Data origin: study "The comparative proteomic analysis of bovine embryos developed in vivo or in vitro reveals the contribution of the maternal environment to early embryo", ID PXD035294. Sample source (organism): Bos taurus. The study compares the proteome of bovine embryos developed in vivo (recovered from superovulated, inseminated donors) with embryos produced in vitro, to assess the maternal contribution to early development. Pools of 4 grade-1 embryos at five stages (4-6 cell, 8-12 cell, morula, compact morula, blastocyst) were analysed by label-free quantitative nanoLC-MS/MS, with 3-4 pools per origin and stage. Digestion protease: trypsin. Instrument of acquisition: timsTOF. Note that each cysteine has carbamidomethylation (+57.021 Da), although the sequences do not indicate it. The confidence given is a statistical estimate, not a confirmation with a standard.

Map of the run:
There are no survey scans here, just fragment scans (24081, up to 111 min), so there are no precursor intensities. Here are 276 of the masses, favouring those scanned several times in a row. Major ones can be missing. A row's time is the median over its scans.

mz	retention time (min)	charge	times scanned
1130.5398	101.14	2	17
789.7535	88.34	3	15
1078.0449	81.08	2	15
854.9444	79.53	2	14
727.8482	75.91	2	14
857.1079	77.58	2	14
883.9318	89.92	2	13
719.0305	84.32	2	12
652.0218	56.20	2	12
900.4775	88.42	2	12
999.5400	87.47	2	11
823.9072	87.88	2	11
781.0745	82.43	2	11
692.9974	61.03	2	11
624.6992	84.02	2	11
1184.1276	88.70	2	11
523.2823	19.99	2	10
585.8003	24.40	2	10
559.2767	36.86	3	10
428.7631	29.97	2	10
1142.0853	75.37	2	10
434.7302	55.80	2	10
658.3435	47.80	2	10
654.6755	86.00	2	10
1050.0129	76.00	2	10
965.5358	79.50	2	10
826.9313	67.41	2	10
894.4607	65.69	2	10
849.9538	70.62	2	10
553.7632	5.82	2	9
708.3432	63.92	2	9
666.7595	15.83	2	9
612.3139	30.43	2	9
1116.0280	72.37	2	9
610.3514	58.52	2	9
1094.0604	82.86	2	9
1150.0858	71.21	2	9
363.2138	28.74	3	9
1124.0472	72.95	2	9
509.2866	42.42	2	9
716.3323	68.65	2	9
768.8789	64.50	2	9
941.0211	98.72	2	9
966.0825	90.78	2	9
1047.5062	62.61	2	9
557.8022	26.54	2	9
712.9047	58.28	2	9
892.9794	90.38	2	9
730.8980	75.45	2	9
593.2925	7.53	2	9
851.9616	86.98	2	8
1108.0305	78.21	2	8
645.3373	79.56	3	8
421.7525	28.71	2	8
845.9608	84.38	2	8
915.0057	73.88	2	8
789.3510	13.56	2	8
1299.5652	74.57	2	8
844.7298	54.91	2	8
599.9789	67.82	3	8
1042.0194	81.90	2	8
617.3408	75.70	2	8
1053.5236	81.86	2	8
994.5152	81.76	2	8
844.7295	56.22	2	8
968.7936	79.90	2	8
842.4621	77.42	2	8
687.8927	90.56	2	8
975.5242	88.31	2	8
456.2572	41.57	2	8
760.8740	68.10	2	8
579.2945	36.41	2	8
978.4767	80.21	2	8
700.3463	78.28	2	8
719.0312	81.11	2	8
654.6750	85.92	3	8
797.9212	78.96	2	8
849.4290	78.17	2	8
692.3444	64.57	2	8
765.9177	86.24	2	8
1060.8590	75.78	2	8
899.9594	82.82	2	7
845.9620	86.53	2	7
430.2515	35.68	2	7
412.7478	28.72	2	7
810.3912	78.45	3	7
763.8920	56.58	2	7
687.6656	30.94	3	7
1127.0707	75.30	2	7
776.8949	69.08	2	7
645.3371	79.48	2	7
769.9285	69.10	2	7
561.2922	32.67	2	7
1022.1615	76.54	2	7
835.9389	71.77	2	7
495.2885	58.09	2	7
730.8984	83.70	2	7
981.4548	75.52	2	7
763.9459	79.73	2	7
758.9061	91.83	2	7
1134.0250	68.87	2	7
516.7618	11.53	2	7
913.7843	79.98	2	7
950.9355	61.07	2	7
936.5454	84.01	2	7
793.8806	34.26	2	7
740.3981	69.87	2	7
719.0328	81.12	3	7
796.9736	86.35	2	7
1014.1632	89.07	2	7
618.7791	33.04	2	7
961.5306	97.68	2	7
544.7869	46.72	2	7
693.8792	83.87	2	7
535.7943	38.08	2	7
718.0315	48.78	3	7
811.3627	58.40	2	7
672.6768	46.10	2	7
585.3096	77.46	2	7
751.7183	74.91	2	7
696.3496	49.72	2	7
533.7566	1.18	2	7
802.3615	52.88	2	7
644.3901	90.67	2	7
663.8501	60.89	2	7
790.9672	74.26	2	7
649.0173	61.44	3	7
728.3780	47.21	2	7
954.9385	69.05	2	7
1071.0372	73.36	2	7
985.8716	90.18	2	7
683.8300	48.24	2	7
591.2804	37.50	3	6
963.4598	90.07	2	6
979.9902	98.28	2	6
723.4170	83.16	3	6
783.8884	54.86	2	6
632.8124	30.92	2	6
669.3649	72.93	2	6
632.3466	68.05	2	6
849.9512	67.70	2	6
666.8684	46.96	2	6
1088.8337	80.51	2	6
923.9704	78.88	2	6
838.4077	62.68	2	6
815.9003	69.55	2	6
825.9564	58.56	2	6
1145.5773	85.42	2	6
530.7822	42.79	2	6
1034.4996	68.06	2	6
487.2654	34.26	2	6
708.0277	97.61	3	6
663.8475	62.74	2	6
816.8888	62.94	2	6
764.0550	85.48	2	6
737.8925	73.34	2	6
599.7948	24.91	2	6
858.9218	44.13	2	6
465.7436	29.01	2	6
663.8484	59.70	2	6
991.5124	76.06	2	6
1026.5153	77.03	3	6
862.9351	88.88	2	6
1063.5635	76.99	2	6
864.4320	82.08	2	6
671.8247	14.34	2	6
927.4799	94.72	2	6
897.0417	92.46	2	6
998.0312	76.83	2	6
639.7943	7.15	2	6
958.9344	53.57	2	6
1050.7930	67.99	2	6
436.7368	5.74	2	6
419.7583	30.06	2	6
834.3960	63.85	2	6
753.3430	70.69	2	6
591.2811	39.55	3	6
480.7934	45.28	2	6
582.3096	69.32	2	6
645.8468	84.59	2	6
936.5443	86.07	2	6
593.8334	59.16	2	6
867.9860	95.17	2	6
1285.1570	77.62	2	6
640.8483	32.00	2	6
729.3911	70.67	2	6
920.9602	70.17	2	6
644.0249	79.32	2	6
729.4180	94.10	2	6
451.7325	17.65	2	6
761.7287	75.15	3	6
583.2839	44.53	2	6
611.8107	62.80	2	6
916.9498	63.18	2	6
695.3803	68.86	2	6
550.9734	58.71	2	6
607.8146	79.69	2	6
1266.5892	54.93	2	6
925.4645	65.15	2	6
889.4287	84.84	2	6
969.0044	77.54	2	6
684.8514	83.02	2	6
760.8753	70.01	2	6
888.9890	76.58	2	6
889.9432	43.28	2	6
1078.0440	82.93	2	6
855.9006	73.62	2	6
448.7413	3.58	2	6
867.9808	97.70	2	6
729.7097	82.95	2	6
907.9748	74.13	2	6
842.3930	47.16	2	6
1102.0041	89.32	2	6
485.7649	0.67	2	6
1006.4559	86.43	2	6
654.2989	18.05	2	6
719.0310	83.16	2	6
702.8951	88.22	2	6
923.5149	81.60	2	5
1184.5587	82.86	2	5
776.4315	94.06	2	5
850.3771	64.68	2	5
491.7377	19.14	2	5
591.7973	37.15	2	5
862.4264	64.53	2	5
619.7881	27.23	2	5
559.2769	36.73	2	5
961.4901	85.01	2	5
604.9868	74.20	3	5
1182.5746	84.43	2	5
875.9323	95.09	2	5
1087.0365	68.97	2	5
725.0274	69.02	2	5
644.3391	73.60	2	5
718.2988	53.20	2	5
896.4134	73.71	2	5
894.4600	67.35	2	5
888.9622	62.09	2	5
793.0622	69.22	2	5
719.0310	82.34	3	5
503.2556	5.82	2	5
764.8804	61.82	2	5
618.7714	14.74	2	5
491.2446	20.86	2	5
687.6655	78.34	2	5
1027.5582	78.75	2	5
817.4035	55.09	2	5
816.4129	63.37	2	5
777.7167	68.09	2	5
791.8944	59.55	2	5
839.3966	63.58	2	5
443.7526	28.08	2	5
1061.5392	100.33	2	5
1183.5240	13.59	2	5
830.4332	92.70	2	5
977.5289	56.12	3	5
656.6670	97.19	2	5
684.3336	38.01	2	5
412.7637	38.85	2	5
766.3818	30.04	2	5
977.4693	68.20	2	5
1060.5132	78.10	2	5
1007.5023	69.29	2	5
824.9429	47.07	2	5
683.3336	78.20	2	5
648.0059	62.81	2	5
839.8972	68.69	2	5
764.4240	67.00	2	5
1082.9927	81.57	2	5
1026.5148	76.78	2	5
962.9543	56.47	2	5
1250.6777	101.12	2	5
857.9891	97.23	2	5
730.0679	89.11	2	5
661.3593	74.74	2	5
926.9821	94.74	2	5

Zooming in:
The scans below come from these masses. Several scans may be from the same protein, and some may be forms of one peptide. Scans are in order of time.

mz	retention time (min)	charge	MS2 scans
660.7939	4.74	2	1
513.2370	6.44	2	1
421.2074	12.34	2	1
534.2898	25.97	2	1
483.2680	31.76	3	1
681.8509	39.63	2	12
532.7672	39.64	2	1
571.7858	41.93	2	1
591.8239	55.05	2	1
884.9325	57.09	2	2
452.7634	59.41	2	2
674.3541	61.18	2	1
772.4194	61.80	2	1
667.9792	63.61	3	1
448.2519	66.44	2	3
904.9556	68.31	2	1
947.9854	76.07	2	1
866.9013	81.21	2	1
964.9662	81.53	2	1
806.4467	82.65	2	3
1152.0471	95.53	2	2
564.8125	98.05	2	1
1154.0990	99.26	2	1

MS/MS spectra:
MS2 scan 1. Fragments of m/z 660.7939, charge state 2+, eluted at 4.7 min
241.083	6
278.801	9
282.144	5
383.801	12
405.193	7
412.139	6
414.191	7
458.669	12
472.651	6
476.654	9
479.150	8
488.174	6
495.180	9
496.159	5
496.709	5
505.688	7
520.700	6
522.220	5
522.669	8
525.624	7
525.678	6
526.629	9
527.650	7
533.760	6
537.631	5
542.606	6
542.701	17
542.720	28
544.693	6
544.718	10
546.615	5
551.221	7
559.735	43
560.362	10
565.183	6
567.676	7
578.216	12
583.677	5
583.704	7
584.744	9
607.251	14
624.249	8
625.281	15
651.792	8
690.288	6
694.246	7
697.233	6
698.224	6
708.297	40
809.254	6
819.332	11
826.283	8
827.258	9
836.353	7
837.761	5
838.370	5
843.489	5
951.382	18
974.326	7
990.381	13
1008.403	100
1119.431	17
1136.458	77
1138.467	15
What it could be: {"ALQGDQTSDEEK": "confident"}
Peaks accounted for:
y3 405.193
LQGD internal 414.191
y5 607.251
y11 2+ 625.281
precursor-H2O 2+ 651.792
y6-H2O 690.288
y6 708.297
y7-NH3 819.332
y7 836.353
y8 951.382
y9 1008.403
y10-NH3 1119.431
y10 1136.458

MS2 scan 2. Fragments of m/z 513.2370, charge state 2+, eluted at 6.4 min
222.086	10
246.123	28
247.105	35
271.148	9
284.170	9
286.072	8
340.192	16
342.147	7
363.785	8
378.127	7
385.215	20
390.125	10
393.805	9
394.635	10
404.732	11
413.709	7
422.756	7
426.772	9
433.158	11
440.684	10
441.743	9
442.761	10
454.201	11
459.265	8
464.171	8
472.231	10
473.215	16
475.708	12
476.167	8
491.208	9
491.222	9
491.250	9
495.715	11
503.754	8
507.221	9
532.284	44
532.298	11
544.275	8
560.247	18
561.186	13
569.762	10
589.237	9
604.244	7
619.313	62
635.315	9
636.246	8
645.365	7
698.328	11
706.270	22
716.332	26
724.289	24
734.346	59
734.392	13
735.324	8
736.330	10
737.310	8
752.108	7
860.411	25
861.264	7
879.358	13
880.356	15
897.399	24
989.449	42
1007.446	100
What it could be: {"QYDSFTHK": "confident"}
Peaks accounted for:
y2 284.170
y3 385.215
b3-NH3 390.125
y7-NH3 2+ 440.684
b4-H2O 476.167
y4 532.284
y5 619.313
y6-H2O 716.332
b6-H2O 724.289
y6 734.346
b7 879.358
b7 M+1 880.356
y7 897.399

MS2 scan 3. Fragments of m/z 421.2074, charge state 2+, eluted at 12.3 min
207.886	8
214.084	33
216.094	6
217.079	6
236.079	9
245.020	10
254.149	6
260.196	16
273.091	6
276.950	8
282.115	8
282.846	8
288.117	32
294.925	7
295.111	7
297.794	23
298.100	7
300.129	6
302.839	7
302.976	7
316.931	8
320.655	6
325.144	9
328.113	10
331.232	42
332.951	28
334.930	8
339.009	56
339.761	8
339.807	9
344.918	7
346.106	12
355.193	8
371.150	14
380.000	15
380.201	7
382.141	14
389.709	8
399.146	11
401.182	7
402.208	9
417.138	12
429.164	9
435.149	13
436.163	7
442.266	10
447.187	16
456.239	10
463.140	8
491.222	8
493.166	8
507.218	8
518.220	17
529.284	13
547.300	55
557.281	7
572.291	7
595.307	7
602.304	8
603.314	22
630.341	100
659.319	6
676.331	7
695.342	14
What it could be: {"FM(ox)SEALK": "fairly confident"}
Peaks accounted for:
y2 260.196
b2 295.111
y3 331.232
b3 382.141
y4-H2O 442.266
b4-CH4SO 447.187
b4-H2O 493.166
b5-CH4SO 518.220
y5 547.300
y6-CH4SO 630.341
y6-H2O 676.331

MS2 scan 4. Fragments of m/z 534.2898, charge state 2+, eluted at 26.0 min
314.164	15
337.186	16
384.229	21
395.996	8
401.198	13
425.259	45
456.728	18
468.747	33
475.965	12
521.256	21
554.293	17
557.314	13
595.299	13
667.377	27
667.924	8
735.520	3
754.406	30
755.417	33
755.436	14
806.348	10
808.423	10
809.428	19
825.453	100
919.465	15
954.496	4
What it could be: {"LEASIEHLR": "confident"}
Peaks accounted for:
b3 314.164
b4 401.198
y3 425.259
y8-H2O 2+ 468.747
y4 554.293
y5 667.377
y6 754.406
y7-NH3 808.423
y7 825.453
y8 954.496

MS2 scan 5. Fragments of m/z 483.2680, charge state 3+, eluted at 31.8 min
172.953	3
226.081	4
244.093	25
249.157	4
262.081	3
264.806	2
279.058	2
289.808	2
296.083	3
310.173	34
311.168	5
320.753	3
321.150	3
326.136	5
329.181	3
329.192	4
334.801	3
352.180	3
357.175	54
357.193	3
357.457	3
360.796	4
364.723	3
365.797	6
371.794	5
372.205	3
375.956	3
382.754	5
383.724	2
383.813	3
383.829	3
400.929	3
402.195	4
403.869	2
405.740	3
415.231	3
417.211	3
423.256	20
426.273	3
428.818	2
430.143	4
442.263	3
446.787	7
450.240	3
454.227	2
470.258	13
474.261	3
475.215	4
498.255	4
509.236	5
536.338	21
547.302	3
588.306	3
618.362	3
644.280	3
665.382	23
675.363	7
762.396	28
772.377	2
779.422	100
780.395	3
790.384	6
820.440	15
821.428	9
What it could be: no peptide assigned

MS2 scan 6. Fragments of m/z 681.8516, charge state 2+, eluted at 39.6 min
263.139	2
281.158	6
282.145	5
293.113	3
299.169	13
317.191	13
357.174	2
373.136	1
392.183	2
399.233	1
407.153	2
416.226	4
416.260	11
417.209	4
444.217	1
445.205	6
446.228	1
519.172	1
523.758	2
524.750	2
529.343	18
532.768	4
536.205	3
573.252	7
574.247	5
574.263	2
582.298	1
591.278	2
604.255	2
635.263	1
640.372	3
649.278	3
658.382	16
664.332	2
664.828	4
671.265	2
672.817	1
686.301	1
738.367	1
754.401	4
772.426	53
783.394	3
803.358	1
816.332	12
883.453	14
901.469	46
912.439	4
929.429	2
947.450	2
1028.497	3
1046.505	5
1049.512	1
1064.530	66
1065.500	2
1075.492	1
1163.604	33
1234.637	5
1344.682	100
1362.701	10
What it could be: {"QAVYENELVAAR": "confident"}
Peaks accounted for:
VY internal 263.139
b3-H2O 281.158
b3-NH3 282.145
YE internal 293.113
b3 299.169
y3 317.191
NEL internal 357.174
ENE internal 373.136
VYE internal 392.183
y4-NH3 399.233
YEN internal 407.153
y4 416.260
b4-H2O 444.217
b4-NH3 445.205
y5 529.343
y9 2+ 532.768
b5-NH3 574.247
y10 2+ 582.298
b5 591.278
y6-H2O 640.372
y6 658.382
y7 772.426
y8-H2O 883.453
y8 901.469
b8-H2O 929.429
b8 947.450
b9-H2O 1028.497
b9 1046.505
y9 1064.530
y10 1163.604
y11 1234.637
precursor 1362.701

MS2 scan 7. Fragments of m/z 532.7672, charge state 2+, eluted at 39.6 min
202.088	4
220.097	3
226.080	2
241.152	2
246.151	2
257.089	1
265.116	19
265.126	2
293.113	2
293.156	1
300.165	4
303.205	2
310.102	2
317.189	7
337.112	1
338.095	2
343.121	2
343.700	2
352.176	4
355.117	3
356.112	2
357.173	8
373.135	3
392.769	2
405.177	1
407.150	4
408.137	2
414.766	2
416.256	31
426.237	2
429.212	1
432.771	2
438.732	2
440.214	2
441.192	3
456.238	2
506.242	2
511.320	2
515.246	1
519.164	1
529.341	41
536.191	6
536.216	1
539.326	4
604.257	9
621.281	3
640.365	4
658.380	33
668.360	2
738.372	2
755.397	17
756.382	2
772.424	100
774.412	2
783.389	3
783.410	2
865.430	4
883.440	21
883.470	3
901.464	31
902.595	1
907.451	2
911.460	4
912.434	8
Compared with scan 6, the neutral mass is about 298.17 Da lighter. Shared peaks include scan 6's y3, y4, y5, y6, y7 and y8. Shifted by that mass: scan 6's b5 to 293.113 (b2 here).
What it could be: {"YENELVAAR": "confident"}
Peaks accounted for:
y2 246.151
a2 265.116
b2 293.113
y3-NH3 300.165
y3 317.189
NEL internal 357.173
b3 407.150
y4 416.256
NELV internal 456.238
b4-NH3 519.164
y5 529.341
b4 536.191
y6-H2O 640.365
y6 658.380
y7-NH3 755.397
y7 772.424
y8 901.464

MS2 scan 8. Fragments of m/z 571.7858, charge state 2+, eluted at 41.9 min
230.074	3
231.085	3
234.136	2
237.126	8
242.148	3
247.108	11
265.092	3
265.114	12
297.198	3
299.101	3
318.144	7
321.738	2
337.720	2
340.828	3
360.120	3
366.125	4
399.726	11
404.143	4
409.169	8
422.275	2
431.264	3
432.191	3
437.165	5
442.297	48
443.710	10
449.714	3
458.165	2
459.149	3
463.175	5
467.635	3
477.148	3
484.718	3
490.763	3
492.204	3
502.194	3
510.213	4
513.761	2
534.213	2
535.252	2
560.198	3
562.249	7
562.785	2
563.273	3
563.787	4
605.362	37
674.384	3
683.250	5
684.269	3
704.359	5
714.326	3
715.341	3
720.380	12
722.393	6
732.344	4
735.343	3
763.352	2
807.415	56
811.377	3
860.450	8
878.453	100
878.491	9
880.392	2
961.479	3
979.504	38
What it could be: {"YTASDYPVVK": "confident"}
Peaks accounted for:
a2 237.126
b2-H2O 247.108
b2 265.114
b3-H2O 318.144
SDY internal 366.125
ASDY internal 437.165
y4 442.297
SDYP internal 463.175
precursor-H2O 2+ 562.785
precursor-NH3 2+ 563.273
y5 605.362
b6-H2O 683.250
y6 720.380
y7 807.415
y8-H2O 860.450
y8 878.453
y9-H2O 961.479
y9 979.504

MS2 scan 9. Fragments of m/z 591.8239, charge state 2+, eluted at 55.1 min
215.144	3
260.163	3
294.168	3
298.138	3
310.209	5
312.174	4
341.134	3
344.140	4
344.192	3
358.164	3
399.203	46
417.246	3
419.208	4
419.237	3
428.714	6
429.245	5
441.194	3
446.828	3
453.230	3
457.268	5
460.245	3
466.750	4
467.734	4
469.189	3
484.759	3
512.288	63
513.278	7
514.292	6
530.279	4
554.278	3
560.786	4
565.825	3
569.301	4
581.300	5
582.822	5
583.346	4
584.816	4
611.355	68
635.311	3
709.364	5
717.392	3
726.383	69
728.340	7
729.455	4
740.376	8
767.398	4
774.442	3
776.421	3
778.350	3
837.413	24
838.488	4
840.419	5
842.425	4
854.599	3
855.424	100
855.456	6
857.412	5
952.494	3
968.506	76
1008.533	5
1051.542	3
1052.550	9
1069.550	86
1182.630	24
What it could be: {"ITLEDVISHR": "confident"}
Peaks accounted for:
b3-H2O 310.209
y2 312.174
EDV internal 344.140
y3 399.203
y7-H2O 2+ 419.208
b4 457.268
y8 2+ 484.759
y4 512.288
b5-H2O 554.278
precursor-H2O 2+ 582.822
y5 611.355
y6-NH3 709.364
y6 726.383
y7-H2O 837.413
y7 855.424
y8 968.506
b9 1008.533
y9-H2O 1051.542
y9 1069.550
precursor 1182.630

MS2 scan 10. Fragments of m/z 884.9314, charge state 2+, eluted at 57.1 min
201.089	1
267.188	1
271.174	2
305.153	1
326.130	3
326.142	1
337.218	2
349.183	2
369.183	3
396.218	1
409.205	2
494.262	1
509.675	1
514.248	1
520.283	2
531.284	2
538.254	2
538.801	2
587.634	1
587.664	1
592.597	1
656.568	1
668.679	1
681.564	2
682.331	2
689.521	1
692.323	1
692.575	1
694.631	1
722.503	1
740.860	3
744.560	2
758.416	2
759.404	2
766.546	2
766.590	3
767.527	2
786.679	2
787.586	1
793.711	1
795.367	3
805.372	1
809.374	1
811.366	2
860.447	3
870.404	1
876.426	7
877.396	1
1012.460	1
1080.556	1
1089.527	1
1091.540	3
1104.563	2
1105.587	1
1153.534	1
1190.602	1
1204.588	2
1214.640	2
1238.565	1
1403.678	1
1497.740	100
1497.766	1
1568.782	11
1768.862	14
What it could be: {"AEAPPVDETTNLLNER": "fairly confident"}
Peaks accounted for:
b2 201.089
b4 369.183
y4 531.284
y13-NH3 2+ 740.860
y6 758.416
b8 809.374
precursor-NH3 2+ 876.426
y10 1204.588
y13 1497.766
y14 1568.782

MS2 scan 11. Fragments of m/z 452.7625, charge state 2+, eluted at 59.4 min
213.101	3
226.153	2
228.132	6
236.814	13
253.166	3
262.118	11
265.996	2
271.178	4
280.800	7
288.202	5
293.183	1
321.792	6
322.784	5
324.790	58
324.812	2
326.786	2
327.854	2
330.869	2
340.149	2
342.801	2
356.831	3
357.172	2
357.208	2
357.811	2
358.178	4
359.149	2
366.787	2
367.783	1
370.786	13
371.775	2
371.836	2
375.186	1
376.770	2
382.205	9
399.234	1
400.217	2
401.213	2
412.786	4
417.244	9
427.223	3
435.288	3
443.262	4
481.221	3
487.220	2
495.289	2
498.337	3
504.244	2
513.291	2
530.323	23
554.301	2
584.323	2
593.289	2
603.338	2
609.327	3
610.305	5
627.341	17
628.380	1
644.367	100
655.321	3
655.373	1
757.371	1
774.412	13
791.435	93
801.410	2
What it could be: {"IFNLELR": "confident"}
Peaks accounted for:
NL internal 228.132
FN internal 262.118
y2-NH3 271.178
y2 288.202
NLE internal 357.172
b3-NH3 358.178
y3-H2O 399.234
y3-NH3 400.217
y3 417.244
FNLE internal 504.244
y4-NH3 513.291
y4 530.323
y5-NH3 627.341
y5 644.367
y6-NH3 774.412
y6 791.435

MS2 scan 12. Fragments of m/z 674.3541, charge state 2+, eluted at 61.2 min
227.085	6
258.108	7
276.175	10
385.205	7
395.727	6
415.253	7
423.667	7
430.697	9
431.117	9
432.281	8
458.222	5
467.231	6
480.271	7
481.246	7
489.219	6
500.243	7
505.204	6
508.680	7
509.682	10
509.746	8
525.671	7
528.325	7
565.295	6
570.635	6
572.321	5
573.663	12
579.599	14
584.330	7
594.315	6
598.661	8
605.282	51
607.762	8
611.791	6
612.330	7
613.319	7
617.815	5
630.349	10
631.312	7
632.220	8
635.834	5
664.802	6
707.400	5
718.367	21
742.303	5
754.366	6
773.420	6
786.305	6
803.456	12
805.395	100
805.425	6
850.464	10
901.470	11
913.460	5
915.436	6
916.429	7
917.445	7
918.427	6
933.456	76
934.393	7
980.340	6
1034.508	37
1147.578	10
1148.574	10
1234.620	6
What it could be: {"LSLTQSLDDVTR": "confident"}
Peaks accounted for:
b4 415.253
y8-H2O 2+ 458.222
y8 2+ 467.231
y10-H2O 2+ 565.295
y5 605.282
b6-H2O 612.330
b6-NH3 613.319
y11 2+ 617.815
b6 630.349
y6 718.367
y7 805.395
y8-H2O 915.436
y8-NH3 916.429
y8 933.456
y9 1034.508
y10 1147.578
y10 M+1 1148.574
y11 1234.620

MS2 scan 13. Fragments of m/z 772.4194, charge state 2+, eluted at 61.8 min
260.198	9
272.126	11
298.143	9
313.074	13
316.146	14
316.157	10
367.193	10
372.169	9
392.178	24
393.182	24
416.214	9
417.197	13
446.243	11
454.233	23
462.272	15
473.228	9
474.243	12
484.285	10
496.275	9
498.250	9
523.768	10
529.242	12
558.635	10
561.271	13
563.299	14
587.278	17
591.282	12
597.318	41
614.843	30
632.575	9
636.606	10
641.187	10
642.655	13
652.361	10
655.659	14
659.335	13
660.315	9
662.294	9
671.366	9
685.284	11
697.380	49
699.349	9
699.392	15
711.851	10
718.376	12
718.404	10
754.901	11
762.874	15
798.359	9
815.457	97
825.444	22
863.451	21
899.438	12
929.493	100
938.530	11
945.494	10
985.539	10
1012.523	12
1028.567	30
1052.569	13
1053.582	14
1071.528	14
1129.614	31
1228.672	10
What it could be: {"TDVVTVNPSIITER": "fairly confident"}
Peaks accounted for:
b3 316.146
b5-H2O 498.250
b6-H2O 597.318
y11 2+ 614.843
y6 718.404
y7 815.457
y8 929.493
y9 1028.567
y10 1129.614
y11 1228.672
Probable co-eluting peptide: DLYVNIQPVQEPK, charge 2, m/z 771.90; its peaks: b3 392.178, y6 697.380, b6 718.376, y7 825.444, y9 1052.569

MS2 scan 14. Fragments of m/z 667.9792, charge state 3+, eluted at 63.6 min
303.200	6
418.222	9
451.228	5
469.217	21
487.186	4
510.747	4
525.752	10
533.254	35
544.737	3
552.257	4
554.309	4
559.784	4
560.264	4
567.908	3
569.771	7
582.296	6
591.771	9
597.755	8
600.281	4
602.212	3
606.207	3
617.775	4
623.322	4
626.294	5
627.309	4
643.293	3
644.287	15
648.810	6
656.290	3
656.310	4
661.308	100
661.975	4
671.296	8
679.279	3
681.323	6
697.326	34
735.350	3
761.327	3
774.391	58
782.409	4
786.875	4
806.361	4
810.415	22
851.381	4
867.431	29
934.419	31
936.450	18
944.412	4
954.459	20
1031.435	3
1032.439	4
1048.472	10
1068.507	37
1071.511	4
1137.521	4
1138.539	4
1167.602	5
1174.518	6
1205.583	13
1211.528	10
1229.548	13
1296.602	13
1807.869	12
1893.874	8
What it could be: {"SLMHLDLGSNCLQDDGVK": "confident"}
Peaks accounted for:
y3 303.200
y4 418.222
b4 469.217
b10-H2O 2+ 525.752
y5 533.254
a5 554.309
b5 582.296
y6-H2O 643.293
y6-NH3 644.287
y6 661.308
precursor-H2O 3+ 661.975
b6 697.326
b13 2+ 735.350
y7 774.391
b7 810.415
b8 867.431
y8 934.419
b9-H2O 936.450
b9 954.459
y9-NH3 1031.435
y9-NH3 M+1 1032.439
y9 1048.472
b10 1068.507
y11-H2O 1174.518
b11-NH3 1211.528

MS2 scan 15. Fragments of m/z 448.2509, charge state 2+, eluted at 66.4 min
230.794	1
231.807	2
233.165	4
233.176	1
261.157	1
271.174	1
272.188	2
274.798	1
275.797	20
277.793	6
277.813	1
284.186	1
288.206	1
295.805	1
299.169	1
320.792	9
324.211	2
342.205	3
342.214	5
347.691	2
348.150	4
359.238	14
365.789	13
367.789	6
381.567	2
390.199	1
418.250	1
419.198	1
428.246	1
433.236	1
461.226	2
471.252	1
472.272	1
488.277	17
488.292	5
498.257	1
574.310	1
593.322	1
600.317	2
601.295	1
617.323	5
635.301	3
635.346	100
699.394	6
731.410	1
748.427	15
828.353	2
What it could be: {"FLFEALR": "confident"}
Peaks accounted for:
a2 233.165
b2 261.157
y2-NH3 271.174
y3-NH3 342.214
FEA internal 348.150
y3 359.238
LFE internal 390.199
y4-NH3 471.252
y4 488.277
y5 635.346
y6-NH3 731.410
y6 748.427

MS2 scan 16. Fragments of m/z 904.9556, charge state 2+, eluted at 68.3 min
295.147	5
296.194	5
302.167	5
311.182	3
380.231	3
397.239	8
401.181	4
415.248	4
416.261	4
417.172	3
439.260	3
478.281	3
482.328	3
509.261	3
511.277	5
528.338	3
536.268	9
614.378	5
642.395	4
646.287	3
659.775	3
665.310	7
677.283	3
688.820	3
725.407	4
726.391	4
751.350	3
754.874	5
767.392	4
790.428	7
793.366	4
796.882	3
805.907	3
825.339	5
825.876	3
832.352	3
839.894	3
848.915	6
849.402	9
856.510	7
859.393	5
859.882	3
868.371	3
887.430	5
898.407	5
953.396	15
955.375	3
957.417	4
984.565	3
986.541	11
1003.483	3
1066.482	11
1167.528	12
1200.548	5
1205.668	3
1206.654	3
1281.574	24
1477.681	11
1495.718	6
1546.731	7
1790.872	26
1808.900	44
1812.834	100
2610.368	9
What it could be: {"ISLTLNTLQCEEIM(ox)K": "confident"}
Peaks accounted for:
b3-H2O 296.194
SLT internal 302.167
b4-H2O 397.239
b4 415.248
b5 528.338
y4 536.268
y5 665.310
y11-H2O 2+ 688.820
b7-H2O 725.407
b7-NH3 726.391
y6 825.339
y14-NH3 2+ 839.894
b8 856.510
y7 953.396
b9 984.565
y8 1066.482
y9 1167.528
y10 1281.574
y12-H2O 1477.681
y12 1495.718
precursor 1808.900

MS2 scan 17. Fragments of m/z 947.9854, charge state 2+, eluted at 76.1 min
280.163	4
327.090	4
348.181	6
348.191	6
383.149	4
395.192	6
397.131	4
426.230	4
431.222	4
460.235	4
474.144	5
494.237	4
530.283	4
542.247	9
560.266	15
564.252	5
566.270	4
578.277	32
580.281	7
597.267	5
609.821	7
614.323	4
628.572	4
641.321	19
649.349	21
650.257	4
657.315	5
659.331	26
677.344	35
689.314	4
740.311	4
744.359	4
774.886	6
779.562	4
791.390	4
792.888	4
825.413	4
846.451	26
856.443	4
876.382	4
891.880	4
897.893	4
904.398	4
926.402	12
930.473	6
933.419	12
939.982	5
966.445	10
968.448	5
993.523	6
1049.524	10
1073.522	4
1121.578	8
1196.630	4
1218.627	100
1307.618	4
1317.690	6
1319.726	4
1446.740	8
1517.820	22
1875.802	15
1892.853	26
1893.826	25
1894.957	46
What it could be: {"FLSTEVPQFSPSLVSEK": "fairly confident"}
Peaks accounted for:
b3 348.191
b4-H2O 431.222
b5-H2O 560.266
b5 578.277
y11 2+ 609.821
a6 649.349
b6-H2O 659.331
b6 677.344
y8 846.451
y9 993.523
b9 1049.524
y10 1121.578
y11 1218.627
y12 1317.690
y13 1446.740
precursor 1894.957

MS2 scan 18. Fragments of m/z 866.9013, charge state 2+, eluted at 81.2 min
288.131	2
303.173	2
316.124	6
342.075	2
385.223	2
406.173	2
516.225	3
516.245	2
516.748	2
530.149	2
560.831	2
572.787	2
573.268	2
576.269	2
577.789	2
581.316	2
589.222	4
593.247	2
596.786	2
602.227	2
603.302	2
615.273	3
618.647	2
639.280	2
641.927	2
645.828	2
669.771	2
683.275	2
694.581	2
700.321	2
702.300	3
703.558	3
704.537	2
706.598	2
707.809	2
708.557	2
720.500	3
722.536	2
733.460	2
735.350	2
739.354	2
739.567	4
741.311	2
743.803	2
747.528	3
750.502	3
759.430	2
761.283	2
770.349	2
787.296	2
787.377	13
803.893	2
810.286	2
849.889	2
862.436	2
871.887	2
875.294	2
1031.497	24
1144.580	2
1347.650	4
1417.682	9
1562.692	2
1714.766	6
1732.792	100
What it could be: {"WEASDLPFPSHYQR": "fairly confident"}
Peaks accounted for:
a2 288.131
y2 303.173
b2 316.124
y8 2+ 516.245
y8 2+ M+1 516.748
y9 2+ 572.787
b5 589.222
y4 603.302
y12-H2O 2+ 700.321
b6 702.300
y6-NH3 770.349
y6 787.377
y8 1031.497
y9 1144.580
y12 1417.682
precursor 1732.792

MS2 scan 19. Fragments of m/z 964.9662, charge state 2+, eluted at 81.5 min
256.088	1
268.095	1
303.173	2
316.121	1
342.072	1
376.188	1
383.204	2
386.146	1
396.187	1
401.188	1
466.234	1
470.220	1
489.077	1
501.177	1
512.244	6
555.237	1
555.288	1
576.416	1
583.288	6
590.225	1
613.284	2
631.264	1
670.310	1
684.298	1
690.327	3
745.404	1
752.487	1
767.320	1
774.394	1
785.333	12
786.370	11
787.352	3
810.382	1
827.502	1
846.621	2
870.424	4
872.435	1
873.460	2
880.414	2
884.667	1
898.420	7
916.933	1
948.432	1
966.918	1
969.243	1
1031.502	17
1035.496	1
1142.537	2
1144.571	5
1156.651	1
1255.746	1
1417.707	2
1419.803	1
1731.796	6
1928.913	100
Against scan 18, this peptide measures about 196.13 Da heavier. The peaks in common include that scan's y2, y8 and y9. Moved by the same mass: that scan's b2 to 512.244 (b4 here), b6 to 898.420 (b8 here).
What it could be: {"PVWEASDLPFPSHYQR": "confident"}
Peaks accounted for:
y2 303.173
b3 383.204
y3 466.234
b4 512.244
a5 555.288
b5 583.288
b6 670.310
y5 690.327
b7-H2O 767.320
b7 785.333
a8 870.424
b8-H2O 880.414
b8 898.420
y8 1031.502
b10 1142.537
y9 1144.571
precursor 1928.913

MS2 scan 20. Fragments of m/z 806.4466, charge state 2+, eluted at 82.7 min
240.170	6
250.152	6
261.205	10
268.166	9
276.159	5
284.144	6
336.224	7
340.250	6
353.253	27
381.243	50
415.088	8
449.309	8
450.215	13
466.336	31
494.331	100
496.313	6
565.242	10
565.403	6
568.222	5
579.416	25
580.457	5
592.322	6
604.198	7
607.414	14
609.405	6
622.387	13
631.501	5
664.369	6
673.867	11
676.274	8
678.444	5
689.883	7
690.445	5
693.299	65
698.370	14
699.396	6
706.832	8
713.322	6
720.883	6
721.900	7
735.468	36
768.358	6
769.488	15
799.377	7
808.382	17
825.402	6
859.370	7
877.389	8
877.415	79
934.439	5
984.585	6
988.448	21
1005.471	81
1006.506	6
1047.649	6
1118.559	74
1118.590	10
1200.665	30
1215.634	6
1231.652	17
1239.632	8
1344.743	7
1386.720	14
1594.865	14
What it could be: {"GPLILLQAIQDSSEK": "confident"}
Peaks accounted for:
a3 240.170
b3-H2O 250.152
b3 268.166
y2 276.159
a4 353.253
b4 381.243
y4 450.215
a5 466.336
b5 494.331
y5 565.242
a6 579.416
b6 607.414
y6-NH3 676.274
y6 693.299
y13-NH3 2+ 720.883
b7 735.468
y8 877.415
y9-NH3 988.448
y9 1005.471
b10 1047.649
y10 1118.559
y11 1231.652
y12 1344.743

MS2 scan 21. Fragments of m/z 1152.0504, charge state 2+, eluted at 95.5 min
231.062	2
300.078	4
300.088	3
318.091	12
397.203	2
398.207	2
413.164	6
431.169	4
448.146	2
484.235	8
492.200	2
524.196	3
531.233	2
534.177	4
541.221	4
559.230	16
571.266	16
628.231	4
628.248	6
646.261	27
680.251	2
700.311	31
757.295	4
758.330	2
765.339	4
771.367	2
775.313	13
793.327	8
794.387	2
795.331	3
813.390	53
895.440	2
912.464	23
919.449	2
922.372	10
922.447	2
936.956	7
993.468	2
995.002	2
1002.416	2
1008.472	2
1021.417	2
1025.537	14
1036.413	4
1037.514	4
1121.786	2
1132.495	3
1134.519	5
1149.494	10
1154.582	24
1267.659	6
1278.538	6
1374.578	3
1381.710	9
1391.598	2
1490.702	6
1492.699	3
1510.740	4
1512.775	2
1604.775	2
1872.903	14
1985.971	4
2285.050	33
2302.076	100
What it could be: {"DDSLQSFENLELVLESSSYK": "fairly confident"}
Peaks accounted for:
b2 231.062
b3-H2O 300.078
b3 318.091
y3 397.203
b4-H2O 413.164
b4 431.169
y4 484.235
QSFE internal 492.200
a5 531.233
b5-H2O 541.221
b5 559.230
y5 571.266
b6-H2O 628.248
b6 646.261
y6 700.311
a7 765.339
b7-H2O 775.313
b7 793.327
y7 813.390
y8-NH3 895.440
y8 912.464
b8 922.372
y16 2+ 936.956
y9 1025.537
b9 1036.413
b10 1149.494
y10 1154.582
y11 1267.659
b11 1278.538
b12-NH3 1374.578
y12 1381.710
b13 1490.702
y13 1510.740
y16 1872.903
y17 1985.971

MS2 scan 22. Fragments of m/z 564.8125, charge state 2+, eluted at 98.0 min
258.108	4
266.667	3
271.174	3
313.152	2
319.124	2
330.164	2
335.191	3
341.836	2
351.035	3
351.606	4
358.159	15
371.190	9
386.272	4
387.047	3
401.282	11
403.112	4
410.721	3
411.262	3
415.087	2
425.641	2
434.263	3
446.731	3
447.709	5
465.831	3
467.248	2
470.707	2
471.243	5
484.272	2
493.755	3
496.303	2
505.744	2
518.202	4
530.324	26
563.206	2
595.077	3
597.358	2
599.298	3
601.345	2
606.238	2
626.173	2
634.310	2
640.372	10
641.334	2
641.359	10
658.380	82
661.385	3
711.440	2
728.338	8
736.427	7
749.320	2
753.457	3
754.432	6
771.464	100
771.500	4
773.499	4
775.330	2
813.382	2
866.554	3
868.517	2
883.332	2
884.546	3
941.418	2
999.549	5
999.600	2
What it could be: {"(ac)-SDILQELLR": "confident"}
Peaks accounted for:
QE internal 258.108
y2-NH3 271.174
a3 330.164
b3 358.159
LQE internal 371.190
y3 401.282
y7-NH3 2+ 434.263
b4 471.243
ILQE internal 484.272
y4 530.324
b5 599.298
y5-H2O 640.372
y5-NH3 641.359
y5 658.380
b6 728.338
y6-H2O 753.457
y6-NH3 754.432
y6 771.464
y7 884.546

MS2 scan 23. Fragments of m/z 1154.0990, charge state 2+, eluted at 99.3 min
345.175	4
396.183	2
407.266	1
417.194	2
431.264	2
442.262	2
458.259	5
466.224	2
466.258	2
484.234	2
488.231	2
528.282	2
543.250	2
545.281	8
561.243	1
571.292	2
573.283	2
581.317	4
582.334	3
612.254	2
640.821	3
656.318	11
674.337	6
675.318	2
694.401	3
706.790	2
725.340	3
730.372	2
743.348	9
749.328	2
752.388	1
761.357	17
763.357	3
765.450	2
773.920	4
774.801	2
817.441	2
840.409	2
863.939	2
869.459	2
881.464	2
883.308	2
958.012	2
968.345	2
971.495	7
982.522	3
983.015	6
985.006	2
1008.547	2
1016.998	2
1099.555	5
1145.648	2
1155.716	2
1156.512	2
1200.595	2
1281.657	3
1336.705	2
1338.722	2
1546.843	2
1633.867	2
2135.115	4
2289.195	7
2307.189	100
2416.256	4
What it could be: {"TATALSESPLGATVQDALSSFLK": "confident"}
Peaks accounted for:
b4 345.175
y3 407.266
LSES internal 417.194
b5 458.259
b7-H2O 656.318
b7 674.337
y6 694.401
b8-H2O 743.348
b8 761.357
y7 765.450
y15 2+ 773.920
y16 2+ 817.441
b9-H2O 840.409
b10 971.495
y9 1008.547
b12 1099.555
b13 1200.595
b14-H2O 1281.657
y13 1336.705
y15 1546.843
y16 1633.867
y21 2135.115
precursor 2307.189

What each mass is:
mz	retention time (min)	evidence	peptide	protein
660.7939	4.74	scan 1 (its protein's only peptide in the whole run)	ALQGDQTSDEEK	SLIRP (rests on one peptide)
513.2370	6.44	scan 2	QYDSFTHK	TMED3
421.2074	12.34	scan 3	FM(ox)SEALK	NLRP14
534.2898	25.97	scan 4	LEASIEHLR	IQGAP2
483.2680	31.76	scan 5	unassigned	-
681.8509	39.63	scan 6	QAVYENELVAAR	ZP4
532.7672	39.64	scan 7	YENELVAAR	ZP4
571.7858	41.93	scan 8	YTASDYPVVK	ZP4
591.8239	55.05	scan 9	ITLEDVISHR	IQGAP2
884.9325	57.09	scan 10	AEAPPVDETTNLLNER	CNNM4
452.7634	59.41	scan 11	IFNLELR	NLRP14
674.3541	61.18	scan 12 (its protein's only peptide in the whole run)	LSLTQSLDDVTR	SASS6 (rests on one peptide)
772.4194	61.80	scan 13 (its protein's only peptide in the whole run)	TDVVTVNPSIITER	ST8SIA5 (rests on one peptide)
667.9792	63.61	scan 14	SLMHLDLGSNCLQDDGVK	NLRP14
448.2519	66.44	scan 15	FLFEALR	NLRP14
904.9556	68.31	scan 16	ISLTLNTLQCEEIM(ox)K	NLRP14
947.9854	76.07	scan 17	FLSTEVPQFSPSLVSEK	CNNM4
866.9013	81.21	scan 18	WEASDLPFPSHYQR	ZP4
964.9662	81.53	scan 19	PVWEASDLPFPSHYQR	ZP4
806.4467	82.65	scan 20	GPLILLQAIQDSSEK	ZP4
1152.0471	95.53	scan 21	DDSLQSFENLELVLESSSYK	NLRP14
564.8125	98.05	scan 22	(ac)-SDILQELLR	INPP1
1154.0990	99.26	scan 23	TATALSESPLGATVQDALSSFLK	RMDN3

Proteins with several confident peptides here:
- Scans 3, 11, 14, 15, 16 and 21: 6 peptides of NLR family pyrin domain containing 14 (NLRP14, A0A3Q1LRH3). These scans cover residues 503-522, 695-701, 865-871, 904-921, 979-985 and 1022-1036 of its 1096 residues.
- Scans 4 and 9: 2 peptides of IQ motif containing GTPase activating protein 2 (IQGAP2, A0AAA9TH36). These scans cover residues 840-849 and 1044-1052 of its 1575 residues.
- Scans 6, 7, 8, 18, 19 and 20: 6 peptides of Zona pellucida sperm-binding protein 4 (ZP4, Q9BH11). These scans cover residues 252-263, 331-340, 401-416 and 481-495 of its 534 residues.
- Scans 10 and 17: 2 peptides of Metal transporter (CNNM4, F1MK24). These scans cover residues 557-573 and 746-761 of its 774 residues.